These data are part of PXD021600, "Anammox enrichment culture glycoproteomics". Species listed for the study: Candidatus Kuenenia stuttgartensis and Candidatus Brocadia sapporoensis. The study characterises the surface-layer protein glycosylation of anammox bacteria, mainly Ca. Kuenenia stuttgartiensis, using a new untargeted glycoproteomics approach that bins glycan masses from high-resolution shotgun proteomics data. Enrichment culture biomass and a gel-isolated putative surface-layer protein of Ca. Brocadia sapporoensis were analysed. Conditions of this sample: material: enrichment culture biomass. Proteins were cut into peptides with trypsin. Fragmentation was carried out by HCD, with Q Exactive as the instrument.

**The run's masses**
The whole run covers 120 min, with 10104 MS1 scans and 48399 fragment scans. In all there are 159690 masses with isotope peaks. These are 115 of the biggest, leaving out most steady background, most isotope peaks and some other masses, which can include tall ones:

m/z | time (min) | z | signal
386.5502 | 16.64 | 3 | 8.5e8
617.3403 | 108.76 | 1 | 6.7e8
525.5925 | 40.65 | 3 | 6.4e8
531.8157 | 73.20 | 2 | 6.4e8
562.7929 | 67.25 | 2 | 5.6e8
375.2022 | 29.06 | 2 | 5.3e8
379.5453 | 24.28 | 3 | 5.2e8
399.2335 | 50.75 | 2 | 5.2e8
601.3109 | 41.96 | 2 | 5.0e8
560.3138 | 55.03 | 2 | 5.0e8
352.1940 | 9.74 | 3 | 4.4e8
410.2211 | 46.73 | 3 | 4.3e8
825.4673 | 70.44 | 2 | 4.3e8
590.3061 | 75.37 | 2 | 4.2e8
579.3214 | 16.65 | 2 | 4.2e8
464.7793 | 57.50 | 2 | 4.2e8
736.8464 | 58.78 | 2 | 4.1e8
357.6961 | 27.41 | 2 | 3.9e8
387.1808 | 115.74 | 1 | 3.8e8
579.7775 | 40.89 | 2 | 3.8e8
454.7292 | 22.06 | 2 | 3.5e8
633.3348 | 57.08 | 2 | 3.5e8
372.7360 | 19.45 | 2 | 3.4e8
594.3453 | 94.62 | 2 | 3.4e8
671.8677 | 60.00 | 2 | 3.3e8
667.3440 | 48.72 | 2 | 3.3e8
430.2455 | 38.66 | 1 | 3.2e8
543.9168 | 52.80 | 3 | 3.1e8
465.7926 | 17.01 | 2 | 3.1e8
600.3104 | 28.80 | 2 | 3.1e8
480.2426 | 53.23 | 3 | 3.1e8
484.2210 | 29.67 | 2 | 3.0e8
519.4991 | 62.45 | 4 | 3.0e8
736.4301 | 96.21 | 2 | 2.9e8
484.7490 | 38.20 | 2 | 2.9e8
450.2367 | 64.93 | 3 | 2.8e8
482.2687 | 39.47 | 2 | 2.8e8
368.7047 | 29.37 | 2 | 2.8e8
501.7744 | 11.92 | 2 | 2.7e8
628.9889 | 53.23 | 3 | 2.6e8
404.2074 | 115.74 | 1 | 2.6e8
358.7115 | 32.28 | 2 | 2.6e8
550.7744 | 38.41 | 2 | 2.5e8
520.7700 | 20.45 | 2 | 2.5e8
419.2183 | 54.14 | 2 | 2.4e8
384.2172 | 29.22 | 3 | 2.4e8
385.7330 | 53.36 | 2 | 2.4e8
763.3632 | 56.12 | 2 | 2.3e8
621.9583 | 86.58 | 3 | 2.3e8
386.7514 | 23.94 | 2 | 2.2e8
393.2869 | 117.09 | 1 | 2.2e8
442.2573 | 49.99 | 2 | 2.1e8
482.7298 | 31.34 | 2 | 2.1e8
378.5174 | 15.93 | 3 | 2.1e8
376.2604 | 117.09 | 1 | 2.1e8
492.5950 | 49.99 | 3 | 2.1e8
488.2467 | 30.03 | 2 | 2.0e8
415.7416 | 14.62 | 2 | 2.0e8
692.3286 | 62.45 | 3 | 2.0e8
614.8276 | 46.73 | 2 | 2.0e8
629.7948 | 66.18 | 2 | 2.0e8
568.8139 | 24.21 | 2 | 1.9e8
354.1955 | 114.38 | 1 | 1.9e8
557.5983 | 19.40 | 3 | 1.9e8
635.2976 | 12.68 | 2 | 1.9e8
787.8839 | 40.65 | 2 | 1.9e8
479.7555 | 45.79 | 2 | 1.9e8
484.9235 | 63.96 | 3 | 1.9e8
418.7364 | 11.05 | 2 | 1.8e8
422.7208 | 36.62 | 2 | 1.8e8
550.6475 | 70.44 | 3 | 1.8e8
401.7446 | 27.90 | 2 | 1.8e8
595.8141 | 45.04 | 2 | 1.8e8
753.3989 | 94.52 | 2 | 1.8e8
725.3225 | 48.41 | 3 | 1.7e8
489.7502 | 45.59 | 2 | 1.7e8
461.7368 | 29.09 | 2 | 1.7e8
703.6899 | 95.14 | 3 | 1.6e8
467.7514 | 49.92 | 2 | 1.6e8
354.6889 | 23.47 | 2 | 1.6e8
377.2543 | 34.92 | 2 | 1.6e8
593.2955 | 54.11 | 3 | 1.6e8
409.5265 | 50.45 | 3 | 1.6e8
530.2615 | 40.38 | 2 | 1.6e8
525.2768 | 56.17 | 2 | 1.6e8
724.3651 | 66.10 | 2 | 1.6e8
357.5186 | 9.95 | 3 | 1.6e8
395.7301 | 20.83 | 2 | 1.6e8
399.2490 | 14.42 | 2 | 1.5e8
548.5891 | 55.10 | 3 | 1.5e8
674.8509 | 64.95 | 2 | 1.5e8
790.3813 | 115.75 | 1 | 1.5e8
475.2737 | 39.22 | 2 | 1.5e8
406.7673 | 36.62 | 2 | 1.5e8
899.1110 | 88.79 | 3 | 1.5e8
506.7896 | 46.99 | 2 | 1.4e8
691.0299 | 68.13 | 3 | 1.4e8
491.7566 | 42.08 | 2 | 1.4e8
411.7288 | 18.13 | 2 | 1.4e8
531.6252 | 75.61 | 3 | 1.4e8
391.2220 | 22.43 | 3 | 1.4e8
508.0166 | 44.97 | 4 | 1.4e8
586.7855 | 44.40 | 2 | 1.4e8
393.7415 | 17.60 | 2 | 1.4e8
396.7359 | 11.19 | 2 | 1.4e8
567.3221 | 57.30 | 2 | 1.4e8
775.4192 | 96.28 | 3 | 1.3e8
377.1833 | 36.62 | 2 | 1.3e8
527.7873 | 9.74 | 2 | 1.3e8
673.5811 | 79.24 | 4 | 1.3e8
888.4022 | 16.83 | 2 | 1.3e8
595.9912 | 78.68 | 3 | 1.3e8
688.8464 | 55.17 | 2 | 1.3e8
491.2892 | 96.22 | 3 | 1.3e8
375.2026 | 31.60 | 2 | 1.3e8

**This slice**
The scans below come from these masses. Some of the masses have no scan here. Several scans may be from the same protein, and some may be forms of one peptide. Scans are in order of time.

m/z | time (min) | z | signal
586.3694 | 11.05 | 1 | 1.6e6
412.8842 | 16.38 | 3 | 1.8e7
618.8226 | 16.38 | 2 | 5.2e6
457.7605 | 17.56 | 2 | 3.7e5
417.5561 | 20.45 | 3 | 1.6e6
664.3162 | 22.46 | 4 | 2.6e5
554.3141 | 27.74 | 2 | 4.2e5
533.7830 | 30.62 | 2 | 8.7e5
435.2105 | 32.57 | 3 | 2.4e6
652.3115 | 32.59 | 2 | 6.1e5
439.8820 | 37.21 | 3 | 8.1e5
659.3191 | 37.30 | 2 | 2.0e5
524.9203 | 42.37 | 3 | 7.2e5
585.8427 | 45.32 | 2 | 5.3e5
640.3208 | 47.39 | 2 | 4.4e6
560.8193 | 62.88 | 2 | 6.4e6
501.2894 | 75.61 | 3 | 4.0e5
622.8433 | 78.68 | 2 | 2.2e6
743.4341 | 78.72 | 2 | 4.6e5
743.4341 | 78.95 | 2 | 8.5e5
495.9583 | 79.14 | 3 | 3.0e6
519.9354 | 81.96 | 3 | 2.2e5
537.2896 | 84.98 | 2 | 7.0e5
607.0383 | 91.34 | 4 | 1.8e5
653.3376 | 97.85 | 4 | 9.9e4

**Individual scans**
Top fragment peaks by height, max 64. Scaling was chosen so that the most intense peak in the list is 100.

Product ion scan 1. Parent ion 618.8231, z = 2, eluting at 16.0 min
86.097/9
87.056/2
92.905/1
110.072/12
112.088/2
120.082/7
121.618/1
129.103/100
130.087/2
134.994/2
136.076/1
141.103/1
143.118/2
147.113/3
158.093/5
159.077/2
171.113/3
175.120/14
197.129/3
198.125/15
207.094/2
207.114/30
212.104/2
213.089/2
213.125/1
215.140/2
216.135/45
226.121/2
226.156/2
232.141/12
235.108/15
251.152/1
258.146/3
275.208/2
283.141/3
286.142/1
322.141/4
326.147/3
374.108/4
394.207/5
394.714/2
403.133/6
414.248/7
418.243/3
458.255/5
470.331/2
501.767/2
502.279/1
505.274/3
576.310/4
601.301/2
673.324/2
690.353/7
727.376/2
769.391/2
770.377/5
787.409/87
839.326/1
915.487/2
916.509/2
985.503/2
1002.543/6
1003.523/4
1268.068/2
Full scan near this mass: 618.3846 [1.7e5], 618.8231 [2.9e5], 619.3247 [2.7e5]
Annotated peaks: 175.120 [y1] | 418.243 [y4] | 505.274 [y5] | 576.310 [y6] | 690.353 [y7] | 787.409 [y8] | 394.207 [y8^2+] | 458.255 [y9^2+] | 1002.543 [y10] | 501.767 [y10^2+] | 235.108 [b2] | 322.141 [b3] | 158.093 [y1-17] | 673.324 [y7-17] | 769.391 [y8-18] | 770.377 [y8-17] | 985.503 [y10-17] | 207.114 [a2] | 159.077 [internal-AS] | 198.125 [internal-SK-18] | 212.104 [internal-PN] | 216.135 [internal-SK] | 226.156 [internal-KP] | 283.141 [internal-PNA] | 87.056 [imm. N] | 112.088 [imm. R-17] | 120.082 [imm. F]
Putative peptide: SFSKPNASAATR
P(correct): 99%
From: Glutamate synthase (NADPH) large chain (KsCSTR_24380, Q1Q3W5, Kuenenia stuttgartiensis)

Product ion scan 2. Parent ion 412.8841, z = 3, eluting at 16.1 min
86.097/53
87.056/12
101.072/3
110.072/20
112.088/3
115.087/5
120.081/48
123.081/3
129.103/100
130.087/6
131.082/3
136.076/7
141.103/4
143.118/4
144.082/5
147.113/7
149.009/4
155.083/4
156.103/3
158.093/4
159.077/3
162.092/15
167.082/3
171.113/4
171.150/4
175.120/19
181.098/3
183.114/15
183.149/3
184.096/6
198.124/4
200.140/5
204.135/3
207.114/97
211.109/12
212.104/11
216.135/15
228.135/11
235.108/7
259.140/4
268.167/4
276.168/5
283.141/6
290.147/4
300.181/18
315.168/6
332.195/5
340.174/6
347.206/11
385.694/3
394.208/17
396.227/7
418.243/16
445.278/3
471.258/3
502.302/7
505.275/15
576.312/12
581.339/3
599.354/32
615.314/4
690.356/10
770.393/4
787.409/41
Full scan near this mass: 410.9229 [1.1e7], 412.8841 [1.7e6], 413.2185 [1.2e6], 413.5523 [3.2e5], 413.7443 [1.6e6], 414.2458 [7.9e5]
Same neutral mass as scan 1, in a different charge state and at about the same time. The peaks in common include that scan's b2, y1, y4, y5, y6, y7, y8 and y8^2+.
Annotated peaks: 175.120 [y1] | 276.168 [y2] | 347.206 [y3] | 418.243 [y4] | 505.275 [y5] | 576.312 [y6] | 690.356 [y7] | 787.409 [y8] | 394.208 [y8^2+] | 235.108 [b2] | 158.093 [y1-17] | 259.140 [y2-17] | 385.694 [y8-17^2+] | 207.114 [a2] | 283.141 [internal-PNA] | 87.056 [imm. N] | 112.088 [imm. R-17] | 120.081 [imm. F]
Putative peptide: SFSKPNASAATR
P(correct): 99%
From: Glutamate synthase (NADPH) large chain (KsCSTR_24380, Q1Q3W5, Kuenenia stuttgartiensis)
Another precursor seems to contribute: LNPGLQGK, charge 2, m/z 413.74; its peaks: 147.113 [y1] | 204.135 [y2] | 228.135 [b2] | 332.195 [y3] | 445.278 [y4] | 502.302 [y5] | 599.354 [y6]

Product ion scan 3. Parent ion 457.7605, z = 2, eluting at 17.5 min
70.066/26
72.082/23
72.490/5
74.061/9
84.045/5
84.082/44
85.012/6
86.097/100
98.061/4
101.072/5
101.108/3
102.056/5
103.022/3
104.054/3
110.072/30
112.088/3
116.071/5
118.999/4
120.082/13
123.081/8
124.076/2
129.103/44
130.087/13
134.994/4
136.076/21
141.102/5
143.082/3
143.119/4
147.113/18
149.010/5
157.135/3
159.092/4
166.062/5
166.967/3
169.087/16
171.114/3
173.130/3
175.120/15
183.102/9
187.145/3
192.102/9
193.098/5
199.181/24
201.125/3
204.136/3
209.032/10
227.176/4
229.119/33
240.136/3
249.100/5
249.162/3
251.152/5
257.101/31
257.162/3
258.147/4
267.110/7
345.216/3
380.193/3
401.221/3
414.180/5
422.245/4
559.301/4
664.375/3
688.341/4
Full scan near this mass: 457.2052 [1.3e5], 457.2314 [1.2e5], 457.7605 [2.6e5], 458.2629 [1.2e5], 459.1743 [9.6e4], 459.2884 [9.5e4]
Annotated peaks: 147.113 [y1] | 422.245 [y3] | 559.301 [y4] | 688.341 [y5] | 401.221 [y6^2+] | 227.176 [b2] | 129.103 [y1-18] | 130.087 [y1-17] | 257.162 [y2-18] | 258.147 [y2-17] | 199.181 [a2] | 380.193 [internal-IEH] | 414.180 [internal-EHF] | 84.045 [imm. E-18] | 84.082 [imm. K-17] | 86.097 [imm. L/I] | 101.072 [imm. Q] | 101.108 [imm. K] | 102.056 [imm. E] | 110.072 [imm. H] | 120.082 [imm. F]
Putative peptide: LIEHFQK
P(correct): 99%
From: DNA topoisomerase 1 (topA, Q1PYZ6, Kuenenia stuttgartiensis)

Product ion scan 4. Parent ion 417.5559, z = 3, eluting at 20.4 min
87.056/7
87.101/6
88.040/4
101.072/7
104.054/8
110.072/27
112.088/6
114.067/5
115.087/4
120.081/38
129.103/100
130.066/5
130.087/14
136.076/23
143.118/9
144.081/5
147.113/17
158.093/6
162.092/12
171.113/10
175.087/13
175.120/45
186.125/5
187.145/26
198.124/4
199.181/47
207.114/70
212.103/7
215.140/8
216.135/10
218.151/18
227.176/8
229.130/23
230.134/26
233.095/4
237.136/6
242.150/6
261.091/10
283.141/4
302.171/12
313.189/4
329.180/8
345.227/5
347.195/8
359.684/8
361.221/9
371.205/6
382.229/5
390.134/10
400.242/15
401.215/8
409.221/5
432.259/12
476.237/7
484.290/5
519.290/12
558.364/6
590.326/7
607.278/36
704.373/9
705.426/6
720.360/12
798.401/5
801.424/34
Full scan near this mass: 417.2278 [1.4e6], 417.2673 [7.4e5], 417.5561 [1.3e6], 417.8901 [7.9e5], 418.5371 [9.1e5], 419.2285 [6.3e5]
Annotated peaks: -
Putative peptide: no confident match

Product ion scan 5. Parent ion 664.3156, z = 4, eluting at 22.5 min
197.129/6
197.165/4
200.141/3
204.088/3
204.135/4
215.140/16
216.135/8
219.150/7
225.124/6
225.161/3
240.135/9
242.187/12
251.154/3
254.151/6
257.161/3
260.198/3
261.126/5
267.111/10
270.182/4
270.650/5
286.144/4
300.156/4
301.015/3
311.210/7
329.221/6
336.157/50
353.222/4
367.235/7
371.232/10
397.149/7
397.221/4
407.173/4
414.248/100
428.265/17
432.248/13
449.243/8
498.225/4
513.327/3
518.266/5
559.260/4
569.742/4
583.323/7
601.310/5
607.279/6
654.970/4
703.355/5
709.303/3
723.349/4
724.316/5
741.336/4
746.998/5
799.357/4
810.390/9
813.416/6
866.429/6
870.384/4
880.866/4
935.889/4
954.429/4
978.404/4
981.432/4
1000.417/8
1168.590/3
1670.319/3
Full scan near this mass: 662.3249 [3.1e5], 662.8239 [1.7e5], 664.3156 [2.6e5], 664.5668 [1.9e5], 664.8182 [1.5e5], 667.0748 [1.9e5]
Annotated peaks: -
Putative peptide: unidentified

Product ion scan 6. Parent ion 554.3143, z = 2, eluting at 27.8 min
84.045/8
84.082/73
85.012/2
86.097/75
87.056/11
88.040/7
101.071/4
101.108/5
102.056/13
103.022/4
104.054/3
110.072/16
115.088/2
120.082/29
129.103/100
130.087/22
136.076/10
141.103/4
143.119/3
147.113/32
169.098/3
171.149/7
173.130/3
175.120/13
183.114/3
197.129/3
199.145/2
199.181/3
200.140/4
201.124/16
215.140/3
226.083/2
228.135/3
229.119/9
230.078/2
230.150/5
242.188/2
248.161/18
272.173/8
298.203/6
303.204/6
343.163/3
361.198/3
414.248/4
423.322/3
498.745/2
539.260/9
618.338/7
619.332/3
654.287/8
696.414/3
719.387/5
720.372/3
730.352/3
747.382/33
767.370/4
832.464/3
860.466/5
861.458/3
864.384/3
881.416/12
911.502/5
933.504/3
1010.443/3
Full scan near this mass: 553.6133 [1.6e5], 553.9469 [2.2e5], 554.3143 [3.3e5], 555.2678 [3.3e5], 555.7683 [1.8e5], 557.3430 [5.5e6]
Annotated peaks: 147.113 [y1] | 248.161 [y2] | 618.338 [b5] | 747.382 [b6] | 860.466 [b7] | 129.103 [y1-18] | 130.087 [y1-17] | 230.150 [y2-18] | 933.504 [y8-18] | 730.352 [b6-17] | 719.387 [a6] | 84.045 [imm. E-18] | 84.082 [imm. K-17] | 86.097 [imm. L/I] | 87.056 [imm. N] | 101.108 [imm. K] | 102.056 [imm. E] | 120.082 [imm. F]
Putative peptide: RVTFNEITK
P(correct): 98%
From: DNA topoisomerase 1 (topA, Q1PYZ6, Kuenenia stuttgartiensis)

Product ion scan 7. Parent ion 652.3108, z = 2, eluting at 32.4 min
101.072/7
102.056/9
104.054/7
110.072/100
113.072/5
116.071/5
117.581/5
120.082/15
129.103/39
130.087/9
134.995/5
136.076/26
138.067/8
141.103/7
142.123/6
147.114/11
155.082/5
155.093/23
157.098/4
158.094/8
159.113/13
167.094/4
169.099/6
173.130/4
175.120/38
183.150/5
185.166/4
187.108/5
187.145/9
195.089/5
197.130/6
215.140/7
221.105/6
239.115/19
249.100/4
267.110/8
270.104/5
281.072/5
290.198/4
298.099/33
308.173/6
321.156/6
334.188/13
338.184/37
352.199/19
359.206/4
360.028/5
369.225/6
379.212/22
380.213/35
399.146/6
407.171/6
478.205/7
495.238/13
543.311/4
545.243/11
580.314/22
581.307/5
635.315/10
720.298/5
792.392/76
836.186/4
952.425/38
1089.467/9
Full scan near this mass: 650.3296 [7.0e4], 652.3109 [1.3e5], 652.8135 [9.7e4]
Annotated peaks: 175.120 [y1] | 338.184 [y2] | 580.314 [y4] | 792.392 [y6] | 952.425 [y7] | 545.243 [y8^2+] | 215.140 [b2] | 352.199 [b3] | 158.094 [y1-17] | 321.156 [y2-17] | 197.130 [b2-18] | 334.188 [b3-18] | 187.145 [a2] | 221.105 [internal-TH-18] | 239.115 [internal-TH] | 270.104 [internal-HC[Carbamidomethyl]-28] | 298.099 [internal-HC[Carbamidomethyl]] | 399.146 [internal-THC[Carbamidomethyl]] | 102.056 [imm. E] | 110.072 [imm. H] | 136.076 [imm. Y]
Putative peptide: ITHC[Carbamidomethyl]PDLEYR
P(correct): 99%
From: Glutamate synthase (NADPH) large chain (KsCSTR_24380, Q1Q3W5, Kuenenia stuttgartiensis)

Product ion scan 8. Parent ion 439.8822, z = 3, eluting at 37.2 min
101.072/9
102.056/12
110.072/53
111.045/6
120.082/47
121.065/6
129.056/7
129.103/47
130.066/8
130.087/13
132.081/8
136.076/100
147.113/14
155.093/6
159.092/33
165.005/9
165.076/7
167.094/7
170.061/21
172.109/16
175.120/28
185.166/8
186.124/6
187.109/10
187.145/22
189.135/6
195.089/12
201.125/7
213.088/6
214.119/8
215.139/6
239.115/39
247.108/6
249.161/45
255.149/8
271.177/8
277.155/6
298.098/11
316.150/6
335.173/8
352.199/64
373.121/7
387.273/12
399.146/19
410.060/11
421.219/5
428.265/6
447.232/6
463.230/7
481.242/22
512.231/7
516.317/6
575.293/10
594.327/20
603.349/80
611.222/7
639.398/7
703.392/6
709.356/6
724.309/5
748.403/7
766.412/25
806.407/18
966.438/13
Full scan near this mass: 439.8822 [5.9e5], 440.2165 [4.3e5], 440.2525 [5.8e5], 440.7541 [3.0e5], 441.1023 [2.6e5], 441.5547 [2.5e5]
Against scan 7, this peptide measures about 14.02 Da heavier. Shared peaks include that scan's b2 and b3. Shifted by that mass: that scan's y1 to 189.135, y4 to 594.327, y6 to 806.407.
Annotated peaks: 189.135 [y1] | 481.242 [y3] | 594.327 [y4] | 709.356 [y5] | 806.407 [y6] | 215.139 [b2] | 352.199 [b3] | 512.231 [b4] | 724.309 [b6] | 966.438 [b8] | 172.109 [y1-17] | 335.173 [y2-17] | 463.230 [y3-18] | 187.145 [a2] | 373.121 [internal-C[Carbamidomethyl]PD] | 399.146 [internal-THC[Carbamidomethyl]] | 102.056 [imm. E] | 110.072 [imm. H] | 136.076 [imm. Y]
Putative peptide: ITHC[Carbamidomethyl]PDLEYR[Methyl]
P(correct): 90%
From: Glutamate synthase (NADPH) large chain (KsCSTR_24380, Q1Q3W5, Kuenenia stuttgartiensis)

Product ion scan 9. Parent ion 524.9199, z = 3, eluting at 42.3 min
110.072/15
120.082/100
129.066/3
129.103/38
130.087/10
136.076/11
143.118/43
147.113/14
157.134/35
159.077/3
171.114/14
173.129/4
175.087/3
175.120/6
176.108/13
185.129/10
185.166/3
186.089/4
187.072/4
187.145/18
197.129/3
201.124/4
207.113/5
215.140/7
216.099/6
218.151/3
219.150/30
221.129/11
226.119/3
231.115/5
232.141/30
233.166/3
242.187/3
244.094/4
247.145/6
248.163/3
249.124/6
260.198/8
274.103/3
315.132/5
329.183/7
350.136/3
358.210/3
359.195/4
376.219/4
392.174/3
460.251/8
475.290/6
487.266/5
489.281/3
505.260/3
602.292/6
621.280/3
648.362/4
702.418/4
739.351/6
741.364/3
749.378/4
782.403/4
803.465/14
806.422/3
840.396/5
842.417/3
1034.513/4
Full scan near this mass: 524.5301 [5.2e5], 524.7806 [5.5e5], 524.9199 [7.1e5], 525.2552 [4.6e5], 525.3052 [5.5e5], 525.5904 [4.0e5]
Annotated peaks: -
Putative peptide: no peptide assigned

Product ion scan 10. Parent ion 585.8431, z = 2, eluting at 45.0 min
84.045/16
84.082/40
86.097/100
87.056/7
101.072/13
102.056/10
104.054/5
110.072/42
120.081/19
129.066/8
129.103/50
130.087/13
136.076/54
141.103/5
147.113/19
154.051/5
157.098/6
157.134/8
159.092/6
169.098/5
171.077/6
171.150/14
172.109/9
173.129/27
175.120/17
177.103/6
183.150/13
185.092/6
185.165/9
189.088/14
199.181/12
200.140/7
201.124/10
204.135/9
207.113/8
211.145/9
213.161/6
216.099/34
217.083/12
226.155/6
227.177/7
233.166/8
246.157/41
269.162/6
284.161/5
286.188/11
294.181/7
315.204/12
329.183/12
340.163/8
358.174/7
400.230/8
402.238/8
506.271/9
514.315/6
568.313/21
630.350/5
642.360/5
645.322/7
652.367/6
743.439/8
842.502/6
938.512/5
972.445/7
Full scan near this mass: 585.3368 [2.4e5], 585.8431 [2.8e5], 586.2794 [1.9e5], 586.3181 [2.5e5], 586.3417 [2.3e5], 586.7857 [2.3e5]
Annotated peaks: 147.113 [y1] | 315.204 [y3] | 402.238 [y4] | 630.350 [y6] | 743.439 [y7] | 842.502 [y8] | 216.099 [b2] | 329.183 [b3] | 129.103 [y1-18] | 130.087 [y1-17] | 200.140 [y2-18] | 201.124 [y2-17] | 84.045 [imm. E-18] | 84.082 [imm. K-17] | 86.097 [imm. L/I] | 87.056 [imm. N] | 102.056 [imm. E]
Putative peptide: TNLVIVESPAK
P(correct): 99%
From: DNA topoisomerase 1 (topA, Q1PYZ6, Kuenenia stuttgartiensis)

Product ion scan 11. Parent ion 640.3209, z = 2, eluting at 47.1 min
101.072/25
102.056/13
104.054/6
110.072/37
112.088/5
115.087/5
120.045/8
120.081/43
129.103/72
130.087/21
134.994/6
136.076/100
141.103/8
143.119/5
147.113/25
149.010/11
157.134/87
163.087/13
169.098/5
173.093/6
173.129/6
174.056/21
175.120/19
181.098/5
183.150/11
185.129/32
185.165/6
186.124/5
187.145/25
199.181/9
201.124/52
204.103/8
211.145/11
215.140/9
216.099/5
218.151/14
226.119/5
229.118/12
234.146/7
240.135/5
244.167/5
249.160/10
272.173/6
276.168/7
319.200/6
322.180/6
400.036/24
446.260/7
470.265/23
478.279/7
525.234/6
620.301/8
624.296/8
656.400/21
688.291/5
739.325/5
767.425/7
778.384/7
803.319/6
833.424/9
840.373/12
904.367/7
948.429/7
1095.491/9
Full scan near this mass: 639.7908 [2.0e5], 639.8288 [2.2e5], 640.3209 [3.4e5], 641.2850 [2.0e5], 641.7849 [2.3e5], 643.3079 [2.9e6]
Annotated peaks: 175.120 [y1] | 276.168 [y2] | 620.301 [y5] | 833.424 [y7] | 948.429 [y8] | 1095.491 [y9] | 185.129 [b2] | 157.134 [a2] | 102.056 [imm. E] | 112.088 [imm. R-17] | 120.081 [imm. F]
Putative peptide: AIFDNVNTETR
P(correct): 99%
From: Glutamate synthase (NADPH) large chain (KsCSTR_24380, Q1Q3W5, Kuenenia stuttgartiensis)

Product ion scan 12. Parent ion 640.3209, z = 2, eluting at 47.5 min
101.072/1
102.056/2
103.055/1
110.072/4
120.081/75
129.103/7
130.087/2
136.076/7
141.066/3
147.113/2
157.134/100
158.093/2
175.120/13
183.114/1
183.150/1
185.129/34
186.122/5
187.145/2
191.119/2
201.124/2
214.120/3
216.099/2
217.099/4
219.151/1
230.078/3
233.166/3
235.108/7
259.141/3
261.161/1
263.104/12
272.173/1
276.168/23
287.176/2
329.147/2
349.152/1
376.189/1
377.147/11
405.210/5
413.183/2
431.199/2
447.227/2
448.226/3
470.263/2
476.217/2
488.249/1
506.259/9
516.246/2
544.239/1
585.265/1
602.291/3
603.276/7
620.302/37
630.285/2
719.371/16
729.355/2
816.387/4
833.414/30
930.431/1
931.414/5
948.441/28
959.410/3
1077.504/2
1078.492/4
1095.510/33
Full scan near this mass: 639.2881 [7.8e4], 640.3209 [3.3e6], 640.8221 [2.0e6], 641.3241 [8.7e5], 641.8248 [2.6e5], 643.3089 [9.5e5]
Same precursor as scan 11 and at about the same time. The peaks in common include scan 11's b2, y1, y2, y5, y7, y8 and y9.
Annotated peaks: 175.120 [y1] | 276.168 [y2] | 405.210 [y3] | 506.259 [y4] | 620.302 [y5] | 719.371 [y6] | 833.414 [y7] | 948.441 [y8] | 1095.510 [y9] | 185.129 [b2] | 447.227 [b4] | 158.093 [y1-17] | 259.141 [y2-17] | 488.249 [y4-18] | 602.291 [y5-18] | 603.276 [y5-17] | 816.387 [y7-17] | 930.431 [y8-18] | 931.414 [y8-17] | 1077.504 [y9-18] | 1078.492 [y9-17] | 544.239 [b5-17] | 157.134 [a2] | 186.122 [internal-NV-28] | 214.120 [internal-NV] | 216.099 [internal-NT] | 230.078 [internal-DN] | 233.166 [internal-IF-28] | 235.108 [internal-FD-28] | 261.161 [internal-IF] | 263.104 [internal-FD] | 329.147 [internal-DNV] | 376.189 [internal-IFD] | 377.147 [internal-FDN] | 476.217 [internal-FDNV] | 102.056 [imm. E] | 120.081 [imm. F]
Putative peptide: AIFDNVNTETR
P(correct): 99%
From: Glutamate synthase (NADPH) large chain (KsCSTR_24380, Q1Q3W5, Kuenenia stuttgartiensis)

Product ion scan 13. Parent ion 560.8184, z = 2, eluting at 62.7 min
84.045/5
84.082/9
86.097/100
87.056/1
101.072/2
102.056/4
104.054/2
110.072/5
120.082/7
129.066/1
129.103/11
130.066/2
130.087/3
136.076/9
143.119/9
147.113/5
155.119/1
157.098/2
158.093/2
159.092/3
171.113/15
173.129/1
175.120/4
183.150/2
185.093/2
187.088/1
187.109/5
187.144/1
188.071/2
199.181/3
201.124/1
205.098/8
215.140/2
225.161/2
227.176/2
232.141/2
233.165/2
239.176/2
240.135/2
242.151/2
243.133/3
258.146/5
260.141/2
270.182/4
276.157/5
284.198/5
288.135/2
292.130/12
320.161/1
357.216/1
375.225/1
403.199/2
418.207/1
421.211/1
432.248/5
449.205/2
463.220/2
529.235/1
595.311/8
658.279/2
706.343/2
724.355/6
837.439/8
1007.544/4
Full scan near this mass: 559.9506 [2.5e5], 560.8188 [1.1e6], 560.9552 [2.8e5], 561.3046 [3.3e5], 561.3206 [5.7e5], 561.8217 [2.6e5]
Annotated peaks: 147.113 [y1] | 276.157 [y2] | 375.225 [y3] | 432.248 [y4] | 595.311 [y5] | 724.355 [y6] | 837.439 [y7] | 1007.544 [y9] | 171.113 [b2] | 284.198 [b3] | 129.103 [y1-18] | 130.087 [y1-17] | 258.146 [y2-18] | 357.216 [y3-18] | 706.343 [y6-18] | 143.119 [a2] | 157.098 [internal-GV] | 199.181 [internal-IL-28] | 215.140 [internal-LE-28] | 227.176 [internal-IL] | 243.133 [internal-LE] | 320.161 [internal-YGV] | 449.205 [internal-EYGV] | 463.220 [internal-LEYG] | 84.045 [imm. E-18] | 84.082 [imm. K-17] | 86.097 [imm. L/I] | 102.056 [imm. E] | 136.076 [imm. Y]
Putative peptide: LGILEYGVEK
P(correct): 99%
From: Glutamate synthase (NADPH) large chain (KsCSTR_24380, Q1Q3W5, Kuenenia stuttgartiensis)

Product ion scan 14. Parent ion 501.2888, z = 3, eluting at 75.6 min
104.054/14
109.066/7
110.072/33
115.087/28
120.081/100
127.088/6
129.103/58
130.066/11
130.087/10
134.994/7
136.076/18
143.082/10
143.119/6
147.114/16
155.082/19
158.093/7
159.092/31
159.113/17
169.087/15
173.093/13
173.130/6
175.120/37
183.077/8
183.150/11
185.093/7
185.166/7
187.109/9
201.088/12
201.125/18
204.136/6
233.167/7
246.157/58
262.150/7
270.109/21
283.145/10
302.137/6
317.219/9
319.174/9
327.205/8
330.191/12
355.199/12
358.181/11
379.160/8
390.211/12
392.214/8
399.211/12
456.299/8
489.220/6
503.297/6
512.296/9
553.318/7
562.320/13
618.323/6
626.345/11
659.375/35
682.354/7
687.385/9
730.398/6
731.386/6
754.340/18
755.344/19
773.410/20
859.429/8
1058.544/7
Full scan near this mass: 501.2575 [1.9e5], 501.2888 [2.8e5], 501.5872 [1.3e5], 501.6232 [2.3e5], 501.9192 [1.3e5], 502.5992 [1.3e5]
Annotated peaks: 147.114 [y1] | 392.214 [y4] | 562.320 [y6] | 659.375 [y7] | 330.191 [y7^2+] | 730.398 [b6] | 129.103 [y1-18] | 130.087 [y1-17] | 159.092 [y3-18^2+] | 104.054 [imm. M]
Putative peptide: LKMPIM[Oxidation]IPGLGSTK
P(correct): 45%
Close rivals: LKM[Oxidation]PIMIPGLGSTK 40%
The peaks do not settle the modification site.
From: Glutamate synthase (NADPH) large chain (KsCSTR_24380, Q1Q3W5, Kuenenia stuttgartiensis)
Another precursor seems to contribute: EAFPGDIFNIHSR, charge 3, m/z 501.58; its peaks: 175.120 [y1] | 201.088 [b2] | 262.150 [y2] | 399.211 [y3] | 512.296 [y4] | 773.410 [y6] | 1058.544 [y9]

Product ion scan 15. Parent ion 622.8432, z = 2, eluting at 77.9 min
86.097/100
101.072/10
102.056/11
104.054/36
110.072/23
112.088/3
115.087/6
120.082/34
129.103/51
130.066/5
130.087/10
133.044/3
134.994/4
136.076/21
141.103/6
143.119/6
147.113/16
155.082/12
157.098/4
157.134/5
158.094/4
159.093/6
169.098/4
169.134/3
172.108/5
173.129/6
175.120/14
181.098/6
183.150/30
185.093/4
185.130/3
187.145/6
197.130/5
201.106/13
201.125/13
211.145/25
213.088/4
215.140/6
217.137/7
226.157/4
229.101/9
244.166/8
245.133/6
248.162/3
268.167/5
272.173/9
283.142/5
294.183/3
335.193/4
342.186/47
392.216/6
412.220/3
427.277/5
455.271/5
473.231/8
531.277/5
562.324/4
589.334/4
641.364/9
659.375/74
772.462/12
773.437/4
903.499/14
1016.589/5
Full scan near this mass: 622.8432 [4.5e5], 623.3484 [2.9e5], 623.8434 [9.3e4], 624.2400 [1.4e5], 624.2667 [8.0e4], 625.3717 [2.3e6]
Annotated peaks: 147.113 [y1] | 248.162 [y2] | 335.193 [y3] | 392.216 [y4] | 562.324 [y6] | 659.375 [y7] | 772.462 [y8] | 903.499 [y9] | 1016.589 [y10] | 229.101 [b2] | 342.186 [b3] | 473.231 [b4] | 129.103 [y1-18] | 130.087 [y1-17] | 641.364 [y7-18] | 201.106 [a2] | 155.082 [internal-PG] | 183.150 [internal-PI-28] | 211.145 [internal-PI] | 217.137 [internal-IM-28] | 245.133 [internal-IM] | 268.167 [internal-IPG] | 412.220 [internal-PGLGS] | 455.271 [internal-PIMI] | 86.097 [imm. L/I] | 104.054 [imm. M]
Putative peptide: MPIMIPGLGSTK
P(correct): 99%
From: Glutamate synthase (NADPH) large chain (KsCSTR_24380, Q1Q3W5, Kuenenia stuttgartiensis)

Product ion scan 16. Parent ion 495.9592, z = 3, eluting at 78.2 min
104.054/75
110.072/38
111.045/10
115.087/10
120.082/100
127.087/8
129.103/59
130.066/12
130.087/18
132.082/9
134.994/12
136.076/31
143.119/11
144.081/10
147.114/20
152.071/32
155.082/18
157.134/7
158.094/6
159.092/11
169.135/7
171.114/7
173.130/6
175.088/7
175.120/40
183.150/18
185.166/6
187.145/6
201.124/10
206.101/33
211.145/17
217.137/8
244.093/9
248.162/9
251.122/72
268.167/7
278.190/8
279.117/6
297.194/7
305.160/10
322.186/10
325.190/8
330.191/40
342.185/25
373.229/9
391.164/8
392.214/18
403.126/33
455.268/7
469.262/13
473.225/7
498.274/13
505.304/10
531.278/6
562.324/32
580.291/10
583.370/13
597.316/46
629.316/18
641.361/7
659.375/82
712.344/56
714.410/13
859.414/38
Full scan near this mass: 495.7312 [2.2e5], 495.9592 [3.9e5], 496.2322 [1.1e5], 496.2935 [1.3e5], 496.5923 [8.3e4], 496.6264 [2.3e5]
Against scan 15, the neutral mass is about 241.18 Da heavier. Recurring here: scan 15's y1, y2, y4, y6 and y7. Shifted by that mass: scan 15's b3 to 583.370 (b5 here), b4 to 714.410 (b6 here).
Annotated peaks: 147.114 [y1] | 248.162 [y2] | 392.214 [y4] | 505.304 [y5] | 562.324 [y6] | 659.375 [y7] | 330.191 [y7^2+] | 373.229 [b3] | 583.370 [b5] | 714.410 [b6] | 129.103 [y1-18] | 130.087 [y1-17] | 159.092 [y3-18^2+] | 641.361 [y7-18] | 268.167 [internal-IPG] | 325.190 [internal-PGLG] | 342.185 [internal-MPI] | 455.268 [internal-PIMI] | 473.225 [internal-MPIM] | 104.054 [imm. M]
Putative peptide: LKMPIMIPGLGSTK
P(correct): 99%
From: Glutamate synthase (NADPH) large chain (KsCSTR_24380, Q1Q3W5, Kuenenia stuttgartiensis)

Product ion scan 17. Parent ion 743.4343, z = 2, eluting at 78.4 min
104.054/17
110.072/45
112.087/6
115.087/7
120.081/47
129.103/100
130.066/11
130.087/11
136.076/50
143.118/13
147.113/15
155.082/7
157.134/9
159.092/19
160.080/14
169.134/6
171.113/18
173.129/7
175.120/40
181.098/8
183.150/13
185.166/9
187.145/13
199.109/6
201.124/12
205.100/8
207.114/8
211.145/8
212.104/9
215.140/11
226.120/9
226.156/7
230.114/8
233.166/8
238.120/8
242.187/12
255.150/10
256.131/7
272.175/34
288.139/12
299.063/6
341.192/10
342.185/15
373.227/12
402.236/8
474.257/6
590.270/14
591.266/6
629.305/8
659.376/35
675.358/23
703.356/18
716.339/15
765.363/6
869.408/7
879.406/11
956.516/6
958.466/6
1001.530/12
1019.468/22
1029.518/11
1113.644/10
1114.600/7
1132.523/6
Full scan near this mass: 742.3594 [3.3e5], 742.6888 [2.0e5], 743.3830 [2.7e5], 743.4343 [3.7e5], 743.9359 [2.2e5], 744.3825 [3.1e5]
Same neutral mass as scan 16, at another charge and at about the same time. The peaks in common include scan 16's b3, y1 and y7.
Annotated peaks: 147.113 [y1] | 659.376 [y7] | 1113.644 [y11] | 242.187 [b2] | 373.227 [b3] | 129.103 [y1-18] | 130.087 [y1-17] | 104.054 [imm. M]
Putative peptide: LKMPIMIPGLGSTK
P(correct): 90%
From: Glutamate synthase (NADPH) large chain (KsCSTR_24380, Q1Q3W5, Kuenenia stuttgartiensis)

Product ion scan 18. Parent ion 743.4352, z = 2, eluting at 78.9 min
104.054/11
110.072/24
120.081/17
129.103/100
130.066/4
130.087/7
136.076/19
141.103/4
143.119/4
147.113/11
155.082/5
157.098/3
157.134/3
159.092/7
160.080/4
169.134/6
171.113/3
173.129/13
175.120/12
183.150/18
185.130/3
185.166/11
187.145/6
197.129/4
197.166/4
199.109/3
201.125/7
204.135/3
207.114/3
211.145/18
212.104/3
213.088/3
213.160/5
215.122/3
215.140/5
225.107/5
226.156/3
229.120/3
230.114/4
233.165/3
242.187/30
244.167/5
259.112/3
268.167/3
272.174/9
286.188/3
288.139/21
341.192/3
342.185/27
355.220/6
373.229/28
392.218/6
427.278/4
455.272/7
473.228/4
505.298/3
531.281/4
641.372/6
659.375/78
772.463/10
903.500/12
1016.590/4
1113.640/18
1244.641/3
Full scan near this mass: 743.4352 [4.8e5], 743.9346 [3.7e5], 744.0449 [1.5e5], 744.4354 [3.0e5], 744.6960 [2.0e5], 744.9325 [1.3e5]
The same neutral mass as scan 16, in a different charge state. The peaks in common include scan 16's b3, y1, y4, y5 and y7.
Annotated peaks: 147.113 [y1] | 392.218 [y4] | 505.298 [y5] | 659.375 [y7] | 772.463 [y8] | 903.500 [y9] | 1016.590 [y10] | 1113.640 [y11] | 242.187 [b2] | 373.229 [b3] | 129.103 [y1-18] | 130.087 [y1-17] | 355.220 [b3-18] | 268.167 [internal-IPG] | 342.185 [internal-MPI] | 455.272 [internal-PIMI] | 473.228 [internal-MPIM] | 104.054 [imm. M]
Putative peptide: LKMPIMIPGLGSTK
P(correct): 99%
From: Glutamate synthase (NADPH) large chain (KsCSTR_24380, Q1Q3W5, Kuenenia stuttgartiensis)

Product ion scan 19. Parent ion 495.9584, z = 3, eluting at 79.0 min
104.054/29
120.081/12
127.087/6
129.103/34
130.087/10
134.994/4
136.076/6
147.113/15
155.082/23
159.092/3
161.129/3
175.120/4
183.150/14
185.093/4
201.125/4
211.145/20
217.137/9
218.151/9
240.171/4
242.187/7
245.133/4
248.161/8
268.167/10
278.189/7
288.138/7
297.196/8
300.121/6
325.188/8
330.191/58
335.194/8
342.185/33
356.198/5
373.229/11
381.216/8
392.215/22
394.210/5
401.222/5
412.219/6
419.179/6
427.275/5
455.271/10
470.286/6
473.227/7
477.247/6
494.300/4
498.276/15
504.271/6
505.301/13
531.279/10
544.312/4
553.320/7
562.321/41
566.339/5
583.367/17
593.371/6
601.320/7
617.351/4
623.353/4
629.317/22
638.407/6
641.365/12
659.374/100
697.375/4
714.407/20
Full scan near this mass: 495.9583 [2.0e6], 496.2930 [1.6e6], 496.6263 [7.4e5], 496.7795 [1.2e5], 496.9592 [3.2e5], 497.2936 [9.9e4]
Same neutral mass as scan 17, at another charge. The peaks in common include scan 17's b2, b3, y1 and y7.
Annotated peaks: 147.113 [y1] | 248.161 [y2] | 335.194 [y3] | 392.215 [y4] | 505.301 [y5] | 562.321 [y6] | 659.374 [y7] | 330.191 [y7^2+] | 242.187 [b2] | 373.229 [b3] | 470.286 [b4] | 583.367 [b5] | 714.407 [b6] | 129.103 [y1-18] | 130.087 [y1-17] | 159.092 [y3-18^2+] | 544.312 [y6-18] | 641.365 [y7-18] | 356.198 [b3-17] | 566.339 [b5-17] | 697.375 [b6-17] | 127.087 [internal-PG-28] | 155.082 [internal-PG] | 183.150 [internal-PI-28] | 211.145 [internal-PI] | 217.137 [internal-IM-28] | 245.133 [internal-IM] | 268.167 [internal-IPG] | 325.188 [internal-PGLG] | 342.185 [internal-MPI] | 412.219 [internal-PGLGS] | 455.271 [internal-PIMI] | 473.227 [internal-MPIM] | 104.054 [imm. M]
Putative peptide: LKMPIMIPGLGSTK
P(correct): 99%
From: Glutamate synthase (NADPH) large chain (KsCSTR_24380, Q1Q3W5, Kuenenia stuttgartiensis)

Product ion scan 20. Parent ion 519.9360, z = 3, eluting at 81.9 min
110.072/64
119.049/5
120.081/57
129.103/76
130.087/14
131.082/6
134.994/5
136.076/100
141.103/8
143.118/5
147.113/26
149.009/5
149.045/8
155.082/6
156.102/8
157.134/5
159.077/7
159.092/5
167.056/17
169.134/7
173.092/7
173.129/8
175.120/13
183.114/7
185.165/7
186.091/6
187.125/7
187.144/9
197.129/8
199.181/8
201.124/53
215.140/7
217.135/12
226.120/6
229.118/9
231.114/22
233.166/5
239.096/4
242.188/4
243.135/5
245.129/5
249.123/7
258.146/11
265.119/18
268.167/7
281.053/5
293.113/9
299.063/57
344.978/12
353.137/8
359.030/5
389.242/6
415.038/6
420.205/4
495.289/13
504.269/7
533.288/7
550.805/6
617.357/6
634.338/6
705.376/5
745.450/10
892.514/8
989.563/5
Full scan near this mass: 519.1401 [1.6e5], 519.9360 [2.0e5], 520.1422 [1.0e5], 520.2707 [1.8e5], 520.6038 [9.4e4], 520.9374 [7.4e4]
Annotated peaks: 147.113 [y1] | 389.242 [y3] | 504.269 [y4] | 617.357 [y5] | 745.450 [y6] | 892.514 [y7] | 989.563 [y8] | 495.289 [y8^2+] | 129.103 [y1-18] | 130.087 [y1-17] | 258.146 [y2-18] | 550.805 [y9-18^2+] | 249.123 [a2] | 120.081 [imm. F] | 136.076 [imm. Y]
Putative peptide: EFYEPFKIDLEK
P(correct): 99%
From: DNA topoisomerase 1 (topA, Q1PYZ6, Kuenenia stuttgartiensis)

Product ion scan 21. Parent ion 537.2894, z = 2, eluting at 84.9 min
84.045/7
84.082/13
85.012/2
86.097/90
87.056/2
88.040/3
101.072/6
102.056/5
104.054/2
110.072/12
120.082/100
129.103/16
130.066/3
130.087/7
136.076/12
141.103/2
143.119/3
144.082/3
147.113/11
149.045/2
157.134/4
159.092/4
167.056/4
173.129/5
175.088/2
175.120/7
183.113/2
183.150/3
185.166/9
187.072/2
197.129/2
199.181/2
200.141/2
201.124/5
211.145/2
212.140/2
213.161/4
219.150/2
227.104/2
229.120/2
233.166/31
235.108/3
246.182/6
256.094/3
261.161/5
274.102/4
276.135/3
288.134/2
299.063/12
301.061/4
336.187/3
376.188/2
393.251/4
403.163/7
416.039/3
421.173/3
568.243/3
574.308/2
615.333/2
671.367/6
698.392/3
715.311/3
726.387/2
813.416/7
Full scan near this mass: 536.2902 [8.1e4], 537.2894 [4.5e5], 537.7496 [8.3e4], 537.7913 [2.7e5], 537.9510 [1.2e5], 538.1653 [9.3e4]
Annotated peaks: 147.113 [y1] | 246.182 [y2] | 393.251 [y3] | 698.392 [y6] | 813.416 [y7] | 261.161 [b2] | 376.188 [b3] | 129.103 [y1-18] | 130.087 [y1-17] | 233.166 [a2] | 187.072 [internal-DA] | 201.124 [internal-LD-28] | 229.120 [internal-LD] | 235.108 [internal-SF] | 256.094 [internal-DAS-18] | 274.102 [internal-DAS] | 421.173 [internal-DASF] | 84.082 [imm. K-17] | 86.097 [imm. L/I] | 88.040 [imm. D] | 120.082 [imm. F]
Putative peptide: FLDASFFVK
P(correct): 99%
From: DNA topoisomerase 1 (topA, Q1PYZ6, Kuenenia stuttgartiensis)

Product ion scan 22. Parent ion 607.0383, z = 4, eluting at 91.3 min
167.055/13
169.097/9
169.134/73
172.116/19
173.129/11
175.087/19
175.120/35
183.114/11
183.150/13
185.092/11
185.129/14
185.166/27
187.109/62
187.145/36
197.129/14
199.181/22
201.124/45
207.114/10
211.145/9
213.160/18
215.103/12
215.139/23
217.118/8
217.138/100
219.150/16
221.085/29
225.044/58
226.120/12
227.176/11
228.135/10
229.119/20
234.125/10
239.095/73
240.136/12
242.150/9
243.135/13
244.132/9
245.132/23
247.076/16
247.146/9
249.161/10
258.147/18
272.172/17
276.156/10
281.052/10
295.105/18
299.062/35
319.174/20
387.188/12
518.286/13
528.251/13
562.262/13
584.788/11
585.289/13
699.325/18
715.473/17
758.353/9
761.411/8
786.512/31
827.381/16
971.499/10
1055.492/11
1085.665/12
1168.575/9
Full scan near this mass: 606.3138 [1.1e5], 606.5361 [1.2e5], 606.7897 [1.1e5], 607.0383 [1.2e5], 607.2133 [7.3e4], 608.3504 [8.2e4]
Annotated peaks: 276.156 [y2] | 518.286 [y4] | 761.411 [y6] | 758.353 [y12^2+] | 245.132 [b2] | 258.147 [y2-18] | 387.188 [y3-18] | 217.138 [a2]
Putative peptide: IMDVNFTSHMEDELDKIEEK with an M+2 precursor
P(correct): 85%
From: DNA topoisomerase 1 (topA, Q1PYZ6, Kuenenia stuttgartiensis)

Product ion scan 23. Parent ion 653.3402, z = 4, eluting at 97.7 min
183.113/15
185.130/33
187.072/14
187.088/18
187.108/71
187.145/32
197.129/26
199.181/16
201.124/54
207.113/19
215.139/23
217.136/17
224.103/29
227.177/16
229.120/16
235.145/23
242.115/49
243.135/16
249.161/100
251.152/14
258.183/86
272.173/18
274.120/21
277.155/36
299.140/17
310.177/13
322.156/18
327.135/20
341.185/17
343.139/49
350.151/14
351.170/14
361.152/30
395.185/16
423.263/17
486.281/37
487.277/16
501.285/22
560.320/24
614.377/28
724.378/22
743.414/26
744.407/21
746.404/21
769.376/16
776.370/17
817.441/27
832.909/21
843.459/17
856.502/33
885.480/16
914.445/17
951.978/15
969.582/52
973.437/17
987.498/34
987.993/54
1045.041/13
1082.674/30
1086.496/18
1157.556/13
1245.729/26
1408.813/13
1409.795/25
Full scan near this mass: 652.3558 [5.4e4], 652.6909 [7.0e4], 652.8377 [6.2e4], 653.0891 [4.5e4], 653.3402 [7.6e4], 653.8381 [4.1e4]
Annotated peaks: 310.177 [y2] | 423.263 [y3] | 560.320 [y4] | 746.404 [y5] | 817.441 [y6] | 501.285 [y8^2+] | 951.978 [y16^2+] | 987.498 [y17^2+] | 242.115 [b3-18] | 341.185 [b4-18] | 987.993 [y17^2+ isotope]
Putative peptide: ASTVYLASDLDREGEAIAWHLYK with an M+2 precursor
P(correct): 90%
From: DNA topoisomerase 1 (topA, Q1PYZ6, Kuenenia stuttgartiensis)

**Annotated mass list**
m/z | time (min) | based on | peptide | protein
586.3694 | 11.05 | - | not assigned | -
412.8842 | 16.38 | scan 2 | SFSKPNASAATR | Glutamate synthase (NADPH) large chain (Q1Q3W5)
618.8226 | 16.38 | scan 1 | SFSKPNASAATR | Glutamate synthase (NADPH) large chain (Q1Q3W5)
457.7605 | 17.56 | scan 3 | LIEHFQK | topA
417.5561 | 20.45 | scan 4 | not assigned | -
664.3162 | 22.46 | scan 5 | not assigned | -
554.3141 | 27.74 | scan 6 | RVTFNEITK | topA
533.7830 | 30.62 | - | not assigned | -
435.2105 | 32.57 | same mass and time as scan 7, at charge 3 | ITHC[Carbamidomethyl]PDLEYR | Glutamate synthase (NADPH) large chain (Q1Q3W5)
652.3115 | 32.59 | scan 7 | ITHC[Carbamidomethyl]PDLEYR | Glutamate synthase (NADPH) large chain (Q1Q3W5)
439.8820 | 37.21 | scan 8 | ITHC[Carbamidomethyl]PDLEYR[Methyl] | Glutamate synthase (NADPH) large chain (Q1Q3W5)
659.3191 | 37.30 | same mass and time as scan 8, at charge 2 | ITHC[Carbamidomethyl]PDLEYR[Methyl] | Glutamate synthase (NADPH) large chain (Q1Q3W5)
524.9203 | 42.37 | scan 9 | not assigned | -
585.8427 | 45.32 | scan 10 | TNLVIVESPAK | topA
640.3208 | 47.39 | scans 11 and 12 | AIFDNVNTETR | Glutamate synthase (NADPH) large chain (Q1Q3W5)
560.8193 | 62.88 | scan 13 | LGILEYGVEK | Glutamate synthase (NADPH) large chain (Q1Q3W5)
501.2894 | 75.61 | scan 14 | LKMPIM[Oxidation]IPGLGSTK (site uncertain) | Glutamate synthase (NADPH) large chain (Q1Q3W5)
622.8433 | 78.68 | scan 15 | MPIMIPGLGSTK | Glutamate synthase (NADPH) large chain (Q1Q3W5)
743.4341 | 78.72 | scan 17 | LKMPIMIPGLGSTK | Glutamate synthase (NADPH) large chain (Q1Q3W5)
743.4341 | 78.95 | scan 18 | LKMPIMIPGLGSTK | Glutamate synthase (NADPH) large chain (Q1Q3W5)
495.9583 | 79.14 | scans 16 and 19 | LKMPIMIPGLGSTK | Glutamate synthase (NADPH) large chain (Q1Q3W5)
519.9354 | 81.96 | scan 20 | EFYEPFKIDLEK | topA
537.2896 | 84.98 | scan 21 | FLDASFFVK | topA
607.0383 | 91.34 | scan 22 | IMDVNFTSHMEDELDKIEEK with an M+2 precursor | topA
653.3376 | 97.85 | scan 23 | ASTVYLASDLDREGEAIAWHLYK with an M+2 precursor | topA

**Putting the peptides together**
- Scans 1, 2, 7, 8, 11, 12, 13, 14, 15, 16, 17, 18 and 19: 6 peptides of Glutamate synthase (NADPH) large chain (KsCSTR_24380, Q1Q3W5, Kuenenia stuttgartiensis). These scans cover residues 2-13, 95-105, 114-127, 167-176 and 202-211 of its 579 residues.
- Scans 3, 6, 10, 20, 21, 22 and 23: 7 peptides of DNA topoisomerase 1 (topA, Q1PYZ6, Kuenenia stuttgartiensis). These scans cover residues 6-16, 23-31, 77-99, 110-118, 521-547 and 557-568 of its 773 residues.